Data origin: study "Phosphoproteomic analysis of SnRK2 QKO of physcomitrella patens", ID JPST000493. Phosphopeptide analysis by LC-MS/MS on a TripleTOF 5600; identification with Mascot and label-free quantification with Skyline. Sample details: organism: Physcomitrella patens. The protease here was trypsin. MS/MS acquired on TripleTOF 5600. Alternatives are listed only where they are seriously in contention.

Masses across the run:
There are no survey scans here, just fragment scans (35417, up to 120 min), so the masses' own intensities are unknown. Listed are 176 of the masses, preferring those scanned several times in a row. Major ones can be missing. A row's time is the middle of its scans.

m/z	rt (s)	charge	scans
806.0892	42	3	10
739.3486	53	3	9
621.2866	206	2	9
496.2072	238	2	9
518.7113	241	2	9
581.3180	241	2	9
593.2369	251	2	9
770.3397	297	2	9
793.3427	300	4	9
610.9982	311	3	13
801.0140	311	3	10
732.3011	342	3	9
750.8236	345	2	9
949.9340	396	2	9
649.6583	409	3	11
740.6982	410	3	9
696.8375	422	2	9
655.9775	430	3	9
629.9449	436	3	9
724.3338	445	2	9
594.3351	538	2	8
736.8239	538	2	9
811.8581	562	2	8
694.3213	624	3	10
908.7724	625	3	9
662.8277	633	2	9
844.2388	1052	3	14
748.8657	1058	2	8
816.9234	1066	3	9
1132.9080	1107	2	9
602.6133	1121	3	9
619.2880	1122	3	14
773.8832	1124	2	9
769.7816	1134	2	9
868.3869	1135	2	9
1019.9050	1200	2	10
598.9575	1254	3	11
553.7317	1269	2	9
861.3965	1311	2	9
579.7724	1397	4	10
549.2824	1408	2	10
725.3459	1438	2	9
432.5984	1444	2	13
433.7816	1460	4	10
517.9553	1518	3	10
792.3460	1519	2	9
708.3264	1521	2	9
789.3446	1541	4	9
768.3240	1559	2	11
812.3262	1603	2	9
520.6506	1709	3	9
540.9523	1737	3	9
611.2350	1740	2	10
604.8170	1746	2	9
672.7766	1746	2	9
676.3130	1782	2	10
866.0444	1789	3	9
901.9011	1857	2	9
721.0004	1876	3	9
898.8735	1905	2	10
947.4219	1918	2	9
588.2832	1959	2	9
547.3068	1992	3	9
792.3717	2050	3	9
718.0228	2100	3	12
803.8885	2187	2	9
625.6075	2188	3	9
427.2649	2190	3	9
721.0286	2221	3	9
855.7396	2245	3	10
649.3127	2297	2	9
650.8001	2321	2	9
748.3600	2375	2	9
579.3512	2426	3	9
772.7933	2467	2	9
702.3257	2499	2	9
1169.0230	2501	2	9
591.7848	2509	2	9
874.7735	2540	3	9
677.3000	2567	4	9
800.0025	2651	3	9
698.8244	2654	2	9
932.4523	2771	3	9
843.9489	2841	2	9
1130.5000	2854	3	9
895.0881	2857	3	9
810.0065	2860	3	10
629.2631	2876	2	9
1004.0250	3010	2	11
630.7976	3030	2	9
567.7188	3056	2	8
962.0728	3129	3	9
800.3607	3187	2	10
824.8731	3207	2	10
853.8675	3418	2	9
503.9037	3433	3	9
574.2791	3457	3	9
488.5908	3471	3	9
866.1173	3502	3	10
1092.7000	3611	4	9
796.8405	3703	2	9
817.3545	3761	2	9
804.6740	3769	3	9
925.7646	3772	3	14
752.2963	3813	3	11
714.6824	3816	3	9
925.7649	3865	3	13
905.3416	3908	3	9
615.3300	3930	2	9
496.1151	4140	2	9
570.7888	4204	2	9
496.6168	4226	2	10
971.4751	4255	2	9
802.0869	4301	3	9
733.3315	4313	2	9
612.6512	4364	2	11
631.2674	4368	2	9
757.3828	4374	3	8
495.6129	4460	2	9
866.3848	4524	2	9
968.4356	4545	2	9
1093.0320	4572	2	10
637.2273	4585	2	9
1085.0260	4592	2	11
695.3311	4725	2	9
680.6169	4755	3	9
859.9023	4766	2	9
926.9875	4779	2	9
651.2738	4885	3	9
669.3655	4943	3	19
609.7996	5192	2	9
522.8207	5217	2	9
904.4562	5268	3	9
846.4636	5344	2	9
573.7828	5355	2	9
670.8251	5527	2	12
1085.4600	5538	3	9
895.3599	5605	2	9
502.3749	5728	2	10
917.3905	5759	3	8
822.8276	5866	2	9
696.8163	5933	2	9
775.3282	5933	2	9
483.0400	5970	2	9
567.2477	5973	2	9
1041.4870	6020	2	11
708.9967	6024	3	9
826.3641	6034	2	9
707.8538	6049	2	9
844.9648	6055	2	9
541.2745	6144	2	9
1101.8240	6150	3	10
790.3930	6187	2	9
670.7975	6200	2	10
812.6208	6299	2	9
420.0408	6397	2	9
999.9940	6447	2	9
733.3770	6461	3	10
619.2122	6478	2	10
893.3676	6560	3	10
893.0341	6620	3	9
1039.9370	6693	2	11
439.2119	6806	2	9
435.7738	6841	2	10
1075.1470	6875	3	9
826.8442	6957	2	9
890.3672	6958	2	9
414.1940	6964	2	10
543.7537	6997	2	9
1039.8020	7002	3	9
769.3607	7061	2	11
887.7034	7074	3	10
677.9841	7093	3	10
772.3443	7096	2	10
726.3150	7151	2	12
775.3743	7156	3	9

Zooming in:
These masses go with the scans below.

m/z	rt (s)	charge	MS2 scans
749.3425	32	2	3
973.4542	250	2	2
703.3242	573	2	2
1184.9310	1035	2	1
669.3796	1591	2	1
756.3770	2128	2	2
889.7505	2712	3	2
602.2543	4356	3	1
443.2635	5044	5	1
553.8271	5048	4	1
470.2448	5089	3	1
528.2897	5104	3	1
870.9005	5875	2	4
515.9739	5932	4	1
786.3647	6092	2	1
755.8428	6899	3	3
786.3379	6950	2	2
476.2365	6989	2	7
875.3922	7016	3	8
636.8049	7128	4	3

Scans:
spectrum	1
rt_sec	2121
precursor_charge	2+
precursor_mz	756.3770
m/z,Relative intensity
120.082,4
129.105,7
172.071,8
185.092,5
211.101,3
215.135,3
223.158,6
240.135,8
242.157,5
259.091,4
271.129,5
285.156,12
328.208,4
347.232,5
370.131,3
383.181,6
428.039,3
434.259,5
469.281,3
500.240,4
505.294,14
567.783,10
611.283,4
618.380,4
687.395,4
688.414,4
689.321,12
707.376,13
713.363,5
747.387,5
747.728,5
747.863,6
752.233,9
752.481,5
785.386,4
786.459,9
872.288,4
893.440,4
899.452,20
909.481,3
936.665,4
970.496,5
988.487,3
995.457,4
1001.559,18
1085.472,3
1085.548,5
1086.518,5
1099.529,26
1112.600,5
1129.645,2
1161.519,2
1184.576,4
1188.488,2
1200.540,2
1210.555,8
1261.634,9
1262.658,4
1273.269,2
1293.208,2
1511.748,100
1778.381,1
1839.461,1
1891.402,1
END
Potential peptides:
- GNLQSQVS(ph)IASSLK	99%
Marked peaks: b2 (172.071), b3 (285.156), y3 (347.232), y4 (434.259), b5 (500.240), y5 (505.294), b6-17 (611.283), y6 (618.380), y7-98 (687.395), parent-98^2+ (707.376), parent-17^2+ (747.863), y7 (785.386), y8-98 (786.459), b9-98 (909.481), y10-98 (1001.559), y10 (1099.529), y11-17 (1210.555), parent (1511.748)

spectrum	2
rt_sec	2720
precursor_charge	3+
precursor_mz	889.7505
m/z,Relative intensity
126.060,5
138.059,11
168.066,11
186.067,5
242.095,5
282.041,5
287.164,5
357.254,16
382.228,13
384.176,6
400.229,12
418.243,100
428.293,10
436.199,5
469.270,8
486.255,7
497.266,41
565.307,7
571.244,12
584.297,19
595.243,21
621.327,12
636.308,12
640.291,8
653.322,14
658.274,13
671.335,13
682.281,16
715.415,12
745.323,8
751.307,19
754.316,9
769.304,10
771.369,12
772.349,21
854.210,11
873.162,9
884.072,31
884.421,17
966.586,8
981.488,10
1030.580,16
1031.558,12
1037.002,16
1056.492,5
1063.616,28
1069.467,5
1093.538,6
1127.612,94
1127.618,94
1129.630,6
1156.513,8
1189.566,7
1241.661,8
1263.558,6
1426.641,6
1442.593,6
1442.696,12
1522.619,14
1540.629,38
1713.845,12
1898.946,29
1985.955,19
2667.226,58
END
Potential peptides:
- S(ph)LSNLSSPSGSGANSNPPAM(ox)SSLAPIK	65%
- SLS(ph)NLSSPSGSGANSNPPAM(ox)SSLAPIK	25%
These differ only in where the modification sits.
Marked peaks for the leading candidate: y3 (357.254), y4 (428.293), b5-98 (497.266), b6-98 (584.297), b5 (595.243), y12^2+ (621.327), b7-98 (671.335), b6 (682.281), b7-18 (751.307), b7 (769.304), parent-17^3+ (884.072), y10 (1030.580), y22^2+ (1037.002), b12-98 (1056.492), y11-64 (1063.616), y23^2+ (1093.538), y11 (1127.612), y12 (1241.661), b16-18 (1522.619), b16 (1540.629), y20 (1898.946), y21 (1985.955), parent (2667.226)

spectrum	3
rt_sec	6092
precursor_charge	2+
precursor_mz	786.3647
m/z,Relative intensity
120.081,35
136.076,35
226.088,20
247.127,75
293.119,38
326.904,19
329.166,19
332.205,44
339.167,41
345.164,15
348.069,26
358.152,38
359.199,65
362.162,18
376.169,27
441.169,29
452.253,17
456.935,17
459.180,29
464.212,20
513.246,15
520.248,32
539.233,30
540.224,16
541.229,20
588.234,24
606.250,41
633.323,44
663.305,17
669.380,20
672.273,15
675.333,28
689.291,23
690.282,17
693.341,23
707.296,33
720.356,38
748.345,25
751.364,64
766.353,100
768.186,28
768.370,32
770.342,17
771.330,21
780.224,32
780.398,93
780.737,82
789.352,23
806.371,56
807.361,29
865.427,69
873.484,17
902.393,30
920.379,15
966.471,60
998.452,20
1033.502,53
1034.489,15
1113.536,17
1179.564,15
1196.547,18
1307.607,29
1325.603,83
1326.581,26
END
Potential peptides:
- NENTFTVGGLYELD	99%
Marked peaks: Imm-F (120.081), Imm-Y (136.076), y2 (247.127), y3-18 (358.152), y3 (376.169), b4-18 (441.169), b4 (459.180), int NTFT (464.212), y4 (539.233), b5-18 (588.234), b5 (606.250), b6-18 (689.291), b6 (707.296), y7-18 (748.345), y7 (766.353), b7 (806.371), y8 (865.427), b9-18 (902.393), y9 (966.471), b10 (1033.502), y10 (1113.536), b11 (1196.547), b12 (1325.603)

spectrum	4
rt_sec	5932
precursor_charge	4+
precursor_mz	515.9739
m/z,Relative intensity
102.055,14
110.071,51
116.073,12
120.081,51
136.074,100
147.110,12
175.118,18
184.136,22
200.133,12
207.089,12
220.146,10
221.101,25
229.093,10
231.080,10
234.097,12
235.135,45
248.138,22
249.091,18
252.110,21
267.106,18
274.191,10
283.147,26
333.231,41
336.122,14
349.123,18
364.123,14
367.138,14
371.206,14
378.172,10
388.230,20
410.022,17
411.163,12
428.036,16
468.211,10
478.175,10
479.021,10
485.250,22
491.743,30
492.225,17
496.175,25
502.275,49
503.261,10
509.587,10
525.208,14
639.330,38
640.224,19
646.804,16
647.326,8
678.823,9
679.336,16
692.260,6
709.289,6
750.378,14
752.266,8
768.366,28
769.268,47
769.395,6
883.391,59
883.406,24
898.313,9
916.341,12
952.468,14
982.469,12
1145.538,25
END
Potential peptides:
- GSEHNDEFYVDEHNNVR	99%
Marked peaks: Imm-E (102.055), Imm-H (110.071), Imm-F (120.081), Imm-Y (136.074), y1 (175.118), int NN (229.093), int HN (252.110), int EH (267.106), y2 (274.191), int HND (367.138), y3-17 (371.206), y3 (388.230), b4 (411.163), y4-17 (485.250), y8^2+ (491.743), int EHND (496.175), y4 (502.275), b5 (525.208), y5 (639.330), b6 (640.224), y10^2+ (646.804), y6-18 (750.378), y6 (768.366), b7 (769.268), y7 (883.406), b8 (916.341), y8 (982.469), y9 (1145.538)

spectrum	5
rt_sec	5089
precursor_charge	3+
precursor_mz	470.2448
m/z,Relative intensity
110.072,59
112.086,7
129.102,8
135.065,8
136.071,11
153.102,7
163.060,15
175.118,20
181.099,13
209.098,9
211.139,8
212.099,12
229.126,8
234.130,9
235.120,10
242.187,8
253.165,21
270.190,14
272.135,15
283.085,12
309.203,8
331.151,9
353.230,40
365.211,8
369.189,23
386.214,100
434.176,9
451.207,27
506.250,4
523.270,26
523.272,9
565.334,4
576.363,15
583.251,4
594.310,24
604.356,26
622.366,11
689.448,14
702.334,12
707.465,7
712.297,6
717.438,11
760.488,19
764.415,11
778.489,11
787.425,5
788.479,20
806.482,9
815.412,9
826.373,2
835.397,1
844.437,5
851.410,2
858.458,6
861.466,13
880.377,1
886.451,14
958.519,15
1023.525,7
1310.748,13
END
Potential peptides:
- LRT(ph)PPGLAHPNR	99%
Marked peaks: Imm-H (110.072), Imm-R-17 (112.086), y1 (175.118), int HP (235.120), b2-17 (253.165), b2 (270.190), y2-17 (272.135), b3-98 (353.230), y3-17 (369.189), y3 (386.214), b3-17 (434.176), b3 (451.207), y4-17 (506.250), y4 (523.272), y5 (594.310), b6-98 (604.356), b6 (702.334), b7-98 (717.438), y7 (764.415), a7 (787.425), b8-98 (788.479), b7 (815.412), y8-17 (844.437), a8 (858.458), y8 (861.466), b8 (886.451), y9 (958.519)

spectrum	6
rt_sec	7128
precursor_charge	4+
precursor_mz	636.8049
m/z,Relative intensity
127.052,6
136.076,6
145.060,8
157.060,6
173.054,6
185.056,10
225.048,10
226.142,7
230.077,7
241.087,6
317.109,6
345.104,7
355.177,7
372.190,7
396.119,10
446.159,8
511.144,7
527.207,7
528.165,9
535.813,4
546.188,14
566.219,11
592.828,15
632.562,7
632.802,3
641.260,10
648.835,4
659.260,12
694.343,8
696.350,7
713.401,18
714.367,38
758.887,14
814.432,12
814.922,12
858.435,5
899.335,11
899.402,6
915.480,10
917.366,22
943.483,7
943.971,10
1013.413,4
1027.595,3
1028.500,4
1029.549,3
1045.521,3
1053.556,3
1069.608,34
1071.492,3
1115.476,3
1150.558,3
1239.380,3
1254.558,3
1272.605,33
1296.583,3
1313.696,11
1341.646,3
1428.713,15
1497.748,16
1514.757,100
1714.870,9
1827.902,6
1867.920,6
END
Potential peptides:
- DGGDSNLGNSLSNEDLSRPSERPK	99%
Marked peaks: a2 (145.060), b2 (173.054), b3 (230.077), a4 (317.109), b4 (345.104), int SNLG (372.190), b6-18 (528.165), b6 (546.188), y10^2+ (592.828), b7-18 (641.260), y11-17^2+ (648.835), b7 (659.260), y6 (713.401), y12^2+ (714.367), y14^2+ (814.432), b10-18 (899.335), b10 (917.366), y17^2+ (943.483), b11-17 (1013.413), y9 (1069.608), parent^2+ (1272.605), y11 (1313.696), y13-17 (1497.748), y13 (1514.757), y15 (1714.870), y17-18 (1867.920)

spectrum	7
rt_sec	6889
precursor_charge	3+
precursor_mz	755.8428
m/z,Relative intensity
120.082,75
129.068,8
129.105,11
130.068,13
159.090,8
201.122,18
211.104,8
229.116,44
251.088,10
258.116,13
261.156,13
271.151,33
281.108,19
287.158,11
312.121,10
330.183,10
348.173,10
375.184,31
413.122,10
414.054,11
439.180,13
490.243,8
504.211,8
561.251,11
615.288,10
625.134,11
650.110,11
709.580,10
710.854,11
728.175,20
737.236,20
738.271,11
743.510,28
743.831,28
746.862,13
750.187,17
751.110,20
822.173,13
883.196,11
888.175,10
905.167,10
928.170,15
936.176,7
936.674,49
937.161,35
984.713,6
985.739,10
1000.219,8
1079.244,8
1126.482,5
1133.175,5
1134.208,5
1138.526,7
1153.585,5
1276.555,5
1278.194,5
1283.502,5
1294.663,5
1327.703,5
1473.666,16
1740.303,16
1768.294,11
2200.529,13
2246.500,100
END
Potential peptides: none found

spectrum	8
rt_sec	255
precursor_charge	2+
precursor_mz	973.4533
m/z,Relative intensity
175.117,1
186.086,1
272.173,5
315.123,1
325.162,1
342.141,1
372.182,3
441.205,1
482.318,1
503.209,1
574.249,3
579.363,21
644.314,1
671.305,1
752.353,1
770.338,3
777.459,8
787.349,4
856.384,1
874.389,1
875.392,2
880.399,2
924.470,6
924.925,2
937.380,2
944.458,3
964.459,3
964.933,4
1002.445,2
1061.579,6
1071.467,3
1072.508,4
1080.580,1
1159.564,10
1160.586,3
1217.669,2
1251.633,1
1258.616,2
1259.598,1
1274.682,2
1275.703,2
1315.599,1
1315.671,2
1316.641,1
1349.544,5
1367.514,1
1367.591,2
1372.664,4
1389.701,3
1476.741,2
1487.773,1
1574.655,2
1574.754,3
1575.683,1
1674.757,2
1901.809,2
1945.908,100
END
Potential peptides:
- VSNASDGGVSGAS(ph)PTPPLPR	98%
Marked peaks: y1 (175.117), int NA (186.086), y2 (272.173), b4 (372.182), b5-18 (441.205), y4 (482.318), b6 (574.249), y5 (579.363), b9-17 (770.338), y7 (777.459), b9 (787.349), b10-18 (856.384), b10 (874.389), y18^2+ (880.399), parent-98^2+ (924.470), y8 (944.458), parent-18^2+ (964.459), parent-17^2+ (964.933), b12 (1002.445), y11-98 (1061.579), b13-98 (1071.467), y10 (1072.508), y11 (1159.564), y13-98 (1217.669), y12 (1258.616), y14-98 (1274.682), b15-18 (1349.544), y14 (1372.664), y15-98 (1389.701), y16-98 (1476.741), b18 (1674.757), parent (1945.908)

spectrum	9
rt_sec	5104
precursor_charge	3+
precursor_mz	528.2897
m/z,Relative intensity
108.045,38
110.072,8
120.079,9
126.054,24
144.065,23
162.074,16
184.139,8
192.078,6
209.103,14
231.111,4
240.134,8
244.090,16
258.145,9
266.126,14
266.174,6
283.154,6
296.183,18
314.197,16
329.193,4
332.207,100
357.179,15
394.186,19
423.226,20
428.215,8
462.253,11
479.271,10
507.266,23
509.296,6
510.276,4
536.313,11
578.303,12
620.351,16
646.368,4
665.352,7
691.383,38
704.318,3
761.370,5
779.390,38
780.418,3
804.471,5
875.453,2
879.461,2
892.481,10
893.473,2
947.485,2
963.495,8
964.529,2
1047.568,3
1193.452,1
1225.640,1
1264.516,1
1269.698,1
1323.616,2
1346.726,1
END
Potential peptides:
- AHGQLLAINEIFEK	99%
Marked peaks: Imm-H (110.072), Imm-F (120.079), b2 (209.103), y2-18 (258.145), b3 (266.126), int INE (357.179), b4 (394.186), y3 (423.226), int AINE (428.215), a5 (479.271), b5 (507.266), y4 (536.313), b6 (620.351), y5 (665.352), b7 (691.383), y6-18 (761.370), y6 (779.390), b8 (804.471), y7-17 (875.453), y7 (892.481), b10 (1047.568)

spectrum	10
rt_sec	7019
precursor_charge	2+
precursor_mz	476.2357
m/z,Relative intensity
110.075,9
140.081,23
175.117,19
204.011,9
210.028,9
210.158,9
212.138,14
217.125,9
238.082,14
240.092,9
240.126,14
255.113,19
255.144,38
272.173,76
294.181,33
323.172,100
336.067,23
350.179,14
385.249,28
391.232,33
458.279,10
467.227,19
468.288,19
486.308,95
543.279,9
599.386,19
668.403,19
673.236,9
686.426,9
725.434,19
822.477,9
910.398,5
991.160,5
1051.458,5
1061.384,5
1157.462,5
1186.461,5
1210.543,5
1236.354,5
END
Potential peptides:
- QGS(ph)ITLPR	50%
- QGS(ph)LTLPR	50%
The I/L forms fit the peaks equally well.
Marked peaks for the leading candidate: y1 (175.117), b3-98 (255.113), y2-17 (255.144), y2 (272.173), y3 (385.249), parent-18^2+ (467.227), y4-18 (468.288), y4 (486.308), y5 (599.386), y6-98 (668.403), y7-98 (725.434)

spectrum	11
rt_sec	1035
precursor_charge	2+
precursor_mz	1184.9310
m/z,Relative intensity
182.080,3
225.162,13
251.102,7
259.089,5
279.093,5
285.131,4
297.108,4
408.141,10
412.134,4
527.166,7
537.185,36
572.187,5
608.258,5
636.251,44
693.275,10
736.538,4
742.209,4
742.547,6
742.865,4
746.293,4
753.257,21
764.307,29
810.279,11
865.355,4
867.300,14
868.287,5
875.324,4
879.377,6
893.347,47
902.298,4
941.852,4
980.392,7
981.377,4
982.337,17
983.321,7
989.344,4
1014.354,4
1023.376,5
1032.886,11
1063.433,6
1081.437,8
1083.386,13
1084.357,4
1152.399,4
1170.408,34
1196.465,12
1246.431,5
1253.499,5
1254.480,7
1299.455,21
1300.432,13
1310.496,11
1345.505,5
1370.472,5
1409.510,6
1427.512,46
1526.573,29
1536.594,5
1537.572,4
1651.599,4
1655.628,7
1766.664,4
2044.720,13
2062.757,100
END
Potential peptides: no reliable match

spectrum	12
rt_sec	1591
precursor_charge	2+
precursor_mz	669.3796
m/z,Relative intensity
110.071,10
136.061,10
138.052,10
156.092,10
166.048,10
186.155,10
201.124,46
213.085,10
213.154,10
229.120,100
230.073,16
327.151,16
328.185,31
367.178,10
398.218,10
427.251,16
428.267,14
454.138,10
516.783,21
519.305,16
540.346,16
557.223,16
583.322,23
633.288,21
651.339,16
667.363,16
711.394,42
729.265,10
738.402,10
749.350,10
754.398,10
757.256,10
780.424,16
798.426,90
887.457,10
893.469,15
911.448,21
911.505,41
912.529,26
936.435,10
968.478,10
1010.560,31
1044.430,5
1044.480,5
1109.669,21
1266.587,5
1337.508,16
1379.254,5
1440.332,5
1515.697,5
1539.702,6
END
Potential peptides:
- DIVVLSGAHTLGR	99%
Marked peaks: Imm-H (110.071), a2 (201.124), b2 (229.120), b3 (328.185), b4 (427.251), y4-18 (428.267), b5 (540.346), y5 (583.322), y7 (711.394), y8-18 (780.424), y8 (798.426), y9 (911.505), y10 (1010.560)

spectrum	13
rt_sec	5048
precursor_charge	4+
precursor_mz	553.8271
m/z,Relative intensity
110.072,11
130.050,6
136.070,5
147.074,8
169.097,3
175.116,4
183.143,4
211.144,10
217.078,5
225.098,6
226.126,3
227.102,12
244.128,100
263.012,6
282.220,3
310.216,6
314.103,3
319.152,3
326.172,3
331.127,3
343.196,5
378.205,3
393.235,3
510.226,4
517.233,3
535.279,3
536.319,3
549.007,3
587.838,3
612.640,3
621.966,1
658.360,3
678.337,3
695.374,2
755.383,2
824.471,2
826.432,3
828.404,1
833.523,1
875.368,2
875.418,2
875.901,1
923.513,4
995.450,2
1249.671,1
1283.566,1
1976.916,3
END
Potential peptides:
- KKPAEPAKLPTKPAPPSEAVR	90%
Marked peaks: y1 (175.116), y7^2+ (378.205), b5-18 (536.319), y6 (658.360), y8 (826.432), y9 (923.513), y12 (1249.671)

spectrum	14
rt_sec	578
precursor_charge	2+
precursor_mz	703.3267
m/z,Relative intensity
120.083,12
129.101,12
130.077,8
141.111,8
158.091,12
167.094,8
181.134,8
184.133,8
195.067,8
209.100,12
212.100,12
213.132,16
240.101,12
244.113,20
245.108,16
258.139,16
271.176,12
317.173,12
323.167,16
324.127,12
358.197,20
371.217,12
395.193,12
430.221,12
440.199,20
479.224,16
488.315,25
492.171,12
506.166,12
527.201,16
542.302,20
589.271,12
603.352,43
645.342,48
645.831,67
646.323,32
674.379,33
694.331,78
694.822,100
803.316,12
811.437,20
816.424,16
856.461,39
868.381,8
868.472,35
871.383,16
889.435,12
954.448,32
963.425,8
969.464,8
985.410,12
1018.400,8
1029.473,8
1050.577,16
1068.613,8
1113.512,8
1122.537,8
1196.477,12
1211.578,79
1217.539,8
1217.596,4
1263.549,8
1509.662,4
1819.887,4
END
Potential peptides:
- QES(ph)LGHADISLR	99%
Marked peaks: y1-17 (158.091), b2-18 (240.101), y2-17 (271.176), y4 (488.315), y5 (603.352), y6 (674.379), parent-18^2+ (694.331), parent-17^2+ (694.822), b7 (803.316), y7 (811.437), y8 (868.472), y10-98 (1050.577)

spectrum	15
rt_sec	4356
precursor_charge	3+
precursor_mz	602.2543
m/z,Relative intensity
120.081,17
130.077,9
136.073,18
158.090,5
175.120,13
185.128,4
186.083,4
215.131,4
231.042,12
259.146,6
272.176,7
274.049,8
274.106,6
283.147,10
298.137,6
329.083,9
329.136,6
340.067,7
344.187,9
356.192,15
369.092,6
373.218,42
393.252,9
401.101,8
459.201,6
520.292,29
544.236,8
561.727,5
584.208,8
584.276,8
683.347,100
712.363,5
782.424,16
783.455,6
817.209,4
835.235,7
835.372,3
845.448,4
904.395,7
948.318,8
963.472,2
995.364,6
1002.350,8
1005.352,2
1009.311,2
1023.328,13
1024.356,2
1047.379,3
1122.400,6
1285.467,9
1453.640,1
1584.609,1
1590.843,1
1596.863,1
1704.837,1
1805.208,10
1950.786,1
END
Potential peptides:
- DGC(gsh)VDDLVYFPTR	35%
- another sequence or form	65%
Marked peaks: Imm-F (120.081), Imm-Y (136.073), y1-17 (158.090), y1 (175.120), y3-17 (356.192), y3 (373.218), y4 (520.292), y5 (683.347), y6 (782.424), b7 (1023.328), b8 (1122.400), b9 (1285.467)

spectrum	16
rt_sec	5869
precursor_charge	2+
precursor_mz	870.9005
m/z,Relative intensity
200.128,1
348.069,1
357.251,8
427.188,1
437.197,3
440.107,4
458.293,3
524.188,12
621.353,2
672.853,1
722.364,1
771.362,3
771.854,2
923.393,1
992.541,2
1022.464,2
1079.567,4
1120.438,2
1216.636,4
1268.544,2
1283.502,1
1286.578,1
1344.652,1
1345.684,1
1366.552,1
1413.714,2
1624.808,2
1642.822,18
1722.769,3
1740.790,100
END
Potential peptides:
- TQS(ph)GAHSSNAVYTPLK	50%
- T(ph)QSGAHSSNAVYTPLK	45%
These differ only in where the modification sits.
Marked peaks for the leading candidate: y3 (357.251), b5-98 (427.188), y4 (458.293), y5 (621.353), y13^2+ (672.853), b10-98 (923.393), y9 (992.541), b11-98 (1022.464), y10 (1079.567), b11 (1120.438), y11 (1216.636), b12 (1283.502), b13-98 (1286.578), b13-18 (1366.552), y14-98 (1413.714), parent (1740.790)

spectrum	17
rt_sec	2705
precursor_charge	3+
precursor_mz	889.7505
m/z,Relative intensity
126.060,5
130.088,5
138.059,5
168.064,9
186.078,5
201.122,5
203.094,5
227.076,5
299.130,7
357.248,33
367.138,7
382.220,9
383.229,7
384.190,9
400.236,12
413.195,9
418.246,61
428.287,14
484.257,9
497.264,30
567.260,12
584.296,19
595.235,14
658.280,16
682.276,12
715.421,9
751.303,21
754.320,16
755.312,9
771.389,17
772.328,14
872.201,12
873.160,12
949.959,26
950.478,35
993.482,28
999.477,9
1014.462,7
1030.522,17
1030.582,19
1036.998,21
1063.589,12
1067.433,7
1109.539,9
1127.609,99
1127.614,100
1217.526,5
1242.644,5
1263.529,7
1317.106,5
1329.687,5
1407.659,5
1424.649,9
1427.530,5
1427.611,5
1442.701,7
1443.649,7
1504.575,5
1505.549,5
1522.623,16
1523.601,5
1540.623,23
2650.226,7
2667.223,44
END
Potential peptides:
- SLS(ph)NLSSPSGSGANSNPPAM(ox)SSLAPIK	80%
- S(ph)LSNLSSPSGSGANSNPPAM(ox)SSLAPIK	10%
These differ only in where the modification sits.
Marked peaks for the leading candidate: y1-17 (130.088), b2 (201.122), y3 (357.248), b4-98 (384.190), y4 (428.287), b5-98 (497.264), b6-98 (584.296), b6 (682.276), y7 (715.421), b7-18 (751.303), y20^2+ (949.959), y21^2+ (993.482), b11-98 (999.477), y22^2+ (1036.998), y11 (1127.614), b16-18 (1522.623), b16-17 (1523.601), b16 (1540.623), parent (2667.223)

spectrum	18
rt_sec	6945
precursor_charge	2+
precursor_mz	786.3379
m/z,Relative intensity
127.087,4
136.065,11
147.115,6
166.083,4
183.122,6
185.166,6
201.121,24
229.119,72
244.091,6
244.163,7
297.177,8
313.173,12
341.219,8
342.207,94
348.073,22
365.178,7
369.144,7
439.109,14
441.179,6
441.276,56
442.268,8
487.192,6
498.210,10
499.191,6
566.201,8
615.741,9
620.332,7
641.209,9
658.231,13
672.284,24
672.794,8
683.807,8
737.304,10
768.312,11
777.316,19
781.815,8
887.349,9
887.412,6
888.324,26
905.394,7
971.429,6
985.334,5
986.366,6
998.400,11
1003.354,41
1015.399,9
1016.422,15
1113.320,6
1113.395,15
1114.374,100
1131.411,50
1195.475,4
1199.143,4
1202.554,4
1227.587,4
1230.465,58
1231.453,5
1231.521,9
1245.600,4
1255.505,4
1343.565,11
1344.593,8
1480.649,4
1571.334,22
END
Potential peptides:
- DILVQDTEC(cam)SS(ph)PK	85%
- DILVQDTEC(cam)S(ph)SPK	15%
These differ only in where the modification sits.
Marked peaks for the leading candidate: y1 (147.115), a2 (201.121), b2 (229.119), y2 (244.163), int LVQ (341.219), b3 (342.207), b4 (441.276), y9^2+ (566.201), y10^2+ (615.741), y5-17 (641.209), y5 (658.231), y11^2+ (672.284), y7 (888.324), y8-18 (985.334), y8 (1003.354), y9-18 (1113.395), y9-17 (1114.374), y9 (1131.411), y10 (1230.465), y11-98 (1245.600), y11 (1343.565)

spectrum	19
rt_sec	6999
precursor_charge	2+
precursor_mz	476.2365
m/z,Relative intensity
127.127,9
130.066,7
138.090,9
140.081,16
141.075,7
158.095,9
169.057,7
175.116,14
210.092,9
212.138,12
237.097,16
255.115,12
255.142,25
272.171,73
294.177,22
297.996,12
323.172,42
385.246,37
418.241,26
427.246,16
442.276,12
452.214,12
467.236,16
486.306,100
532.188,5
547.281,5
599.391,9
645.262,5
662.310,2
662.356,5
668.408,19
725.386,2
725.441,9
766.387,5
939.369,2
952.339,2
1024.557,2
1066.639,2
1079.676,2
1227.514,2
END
Potential peptides:
- QGS(ph)ITLPR	50%
- QGS(ph)LTLPR	50%
The I/L forms fit the peaks equally well.
Marked peaks for the leading candidate: a2 (158.095), y1 (175.116), y2-17 (255.142), y2 (272.171), parent-98^2+ (427.246), parent-18^2+ (467.236), y4 (486.306), y5 (599.391), y6-98 (668.408), y7-98 (725.441), y6 (766.387)

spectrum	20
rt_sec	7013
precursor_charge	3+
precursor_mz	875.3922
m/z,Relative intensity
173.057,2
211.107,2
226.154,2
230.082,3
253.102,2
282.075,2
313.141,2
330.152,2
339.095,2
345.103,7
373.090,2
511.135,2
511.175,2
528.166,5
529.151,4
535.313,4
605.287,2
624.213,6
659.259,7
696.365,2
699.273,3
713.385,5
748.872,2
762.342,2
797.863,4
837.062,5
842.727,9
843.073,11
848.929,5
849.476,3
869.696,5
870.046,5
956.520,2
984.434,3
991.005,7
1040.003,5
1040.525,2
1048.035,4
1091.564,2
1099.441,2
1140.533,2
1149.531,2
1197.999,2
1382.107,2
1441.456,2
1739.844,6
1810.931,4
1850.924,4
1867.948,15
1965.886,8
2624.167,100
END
Relative to scan 6, this peptide measures about 79.96 Da heavier. The peaks in common include scan 6's b2, b4, b7 and y6.
Potential peptides:
- DGGDSNLGNSLS(ph)NEDLSRPSERPK	90%
Marked peaks: b2 (173.057), y2-18 (226.154), b4 (345.103), b6-18 (528.166), b6-17 (529.151), y9^2+ (535.313), b7 (659.259), y6-17 (696.365), y6 (713.385), y13-98^2+ (748.872), y13^2+ (797.863), parent-98^3+ (842.727), y15-98^2+ (848.929), y8 (956.520), y18-98^2+ (991.005), y18^2+ (1040.003), y19-98^2+ (1048.035), y20-98^2+ (1091.564), y20^2+ (1140.533), y16-98 (1810.931), y17-98 (1867.948), y17 (1965.886), parent (2624.167)

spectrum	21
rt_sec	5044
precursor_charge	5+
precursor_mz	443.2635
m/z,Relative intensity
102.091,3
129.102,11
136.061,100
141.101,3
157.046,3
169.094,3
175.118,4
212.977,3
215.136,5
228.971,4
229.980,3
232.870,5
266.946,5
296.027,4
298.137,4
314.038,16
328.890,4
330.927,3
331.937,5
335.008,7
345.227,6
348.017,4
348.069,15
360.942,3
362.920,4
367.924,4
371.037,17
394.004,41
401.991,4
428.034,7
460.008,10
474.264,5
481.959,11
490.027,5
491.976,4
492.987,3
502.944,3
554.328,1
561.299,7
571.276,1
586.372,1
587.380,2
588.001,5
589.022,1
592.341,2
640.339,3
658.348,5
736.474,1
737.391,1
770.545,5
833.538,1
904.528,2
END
Potential peptides:
- KKPAEPAKLPTKPAPPSEAVR	90%
Marked peaks: b2^2+ (129.102), y1 (175.118), y3 (345.227), y4 (474.264), b5 (554.328), y5 (561.299), y6-18 (640.339), y6 (658.348), y7-18 (737.391)

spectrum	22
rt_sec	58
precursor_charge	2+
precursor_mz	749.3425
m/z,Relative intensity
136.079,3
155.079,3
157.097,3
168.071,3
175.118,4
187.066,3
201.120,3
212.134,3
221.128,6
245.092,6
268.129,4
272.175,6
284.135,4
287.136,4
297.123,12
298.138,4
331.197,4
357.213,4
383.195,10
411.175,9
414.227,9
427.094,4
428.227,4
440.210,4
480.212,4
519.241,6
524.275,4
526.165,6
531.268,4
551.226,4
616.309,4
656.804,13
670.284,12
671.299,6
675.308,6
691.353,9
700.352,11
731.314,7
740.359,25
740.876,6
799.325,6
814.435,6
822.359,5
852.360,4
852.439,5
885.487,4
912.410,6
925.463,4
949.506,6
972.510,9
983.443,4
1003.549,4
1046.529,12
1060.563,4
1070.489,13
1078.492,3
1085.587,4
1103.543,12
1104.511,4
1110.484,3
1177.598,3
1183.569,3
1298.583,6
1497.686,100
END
Potential peptides:
- QADISALESAT(ph)PSK	75%
- QADISALES(ph)ATPSK	20%
These differ only in where the modification sits.
Marked peaks for the leading candidate: a3 (287.136), b3-18 (297.123), y3 (331.197), y4-98 (414.227), y6 (670.284), parent-98^2+ (700.352), y7 (799.325), y8-98 (814.435), y8 (912.410), y10-98 (972.510), y9 (983.443), y10 (1070.489), y11-98 (1085.587), y11 (1183.569), y12 (1298.583), parent (1497.686)

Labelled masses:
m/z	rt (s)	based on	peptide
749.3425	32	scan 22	QADISALESAT(ph)PSK (site uncertain)
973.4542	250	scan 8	VSNASDGGVSGAS(ph)PTPPLPR
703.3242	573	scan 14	QES(ph)LGHADISLR
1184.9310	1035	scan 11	no label
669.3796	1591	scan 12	DIVVLSGAHTLGR
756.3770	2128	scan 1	GNLQSQVS(ph)IASSLK
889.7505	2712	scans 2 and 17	SLS(ph)NLSSPSGSGANSNPPAM(ox)SSLAPIK (site uncertain)
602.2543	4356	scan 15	DGC(gsh)VDDLVYFPTR (only a guess)
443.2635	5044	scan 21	KKPAEPAKLPTKPAPPSEAVR
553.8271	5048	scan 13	KKPAEPAKLPTKPAPPSEAVR
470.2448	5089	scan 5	LRT(ph)PPGLAHPNR
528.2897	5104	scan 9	AHGQLLAINEIFEK
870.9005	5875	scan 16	TQS(ph)GAHSSNAVYTPLK (site uncertain)
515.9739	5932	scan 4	GSEHNDEFYVDEHNNVR
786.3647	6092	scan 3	NENTFTVGGLYELD
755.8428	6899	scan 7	no label
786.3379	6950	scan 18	DILVQDTEC(cam)SS(ph)PK (site uncertain)
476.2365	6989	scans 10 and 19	QGS(ph)ITLPR (I or L uncertain)
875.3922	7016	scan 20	DGGDSNLGNSLS(ph)NEDLSRPSERPK
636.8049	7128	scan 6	DGGDSNLGNSLSNEDLSRPSERPK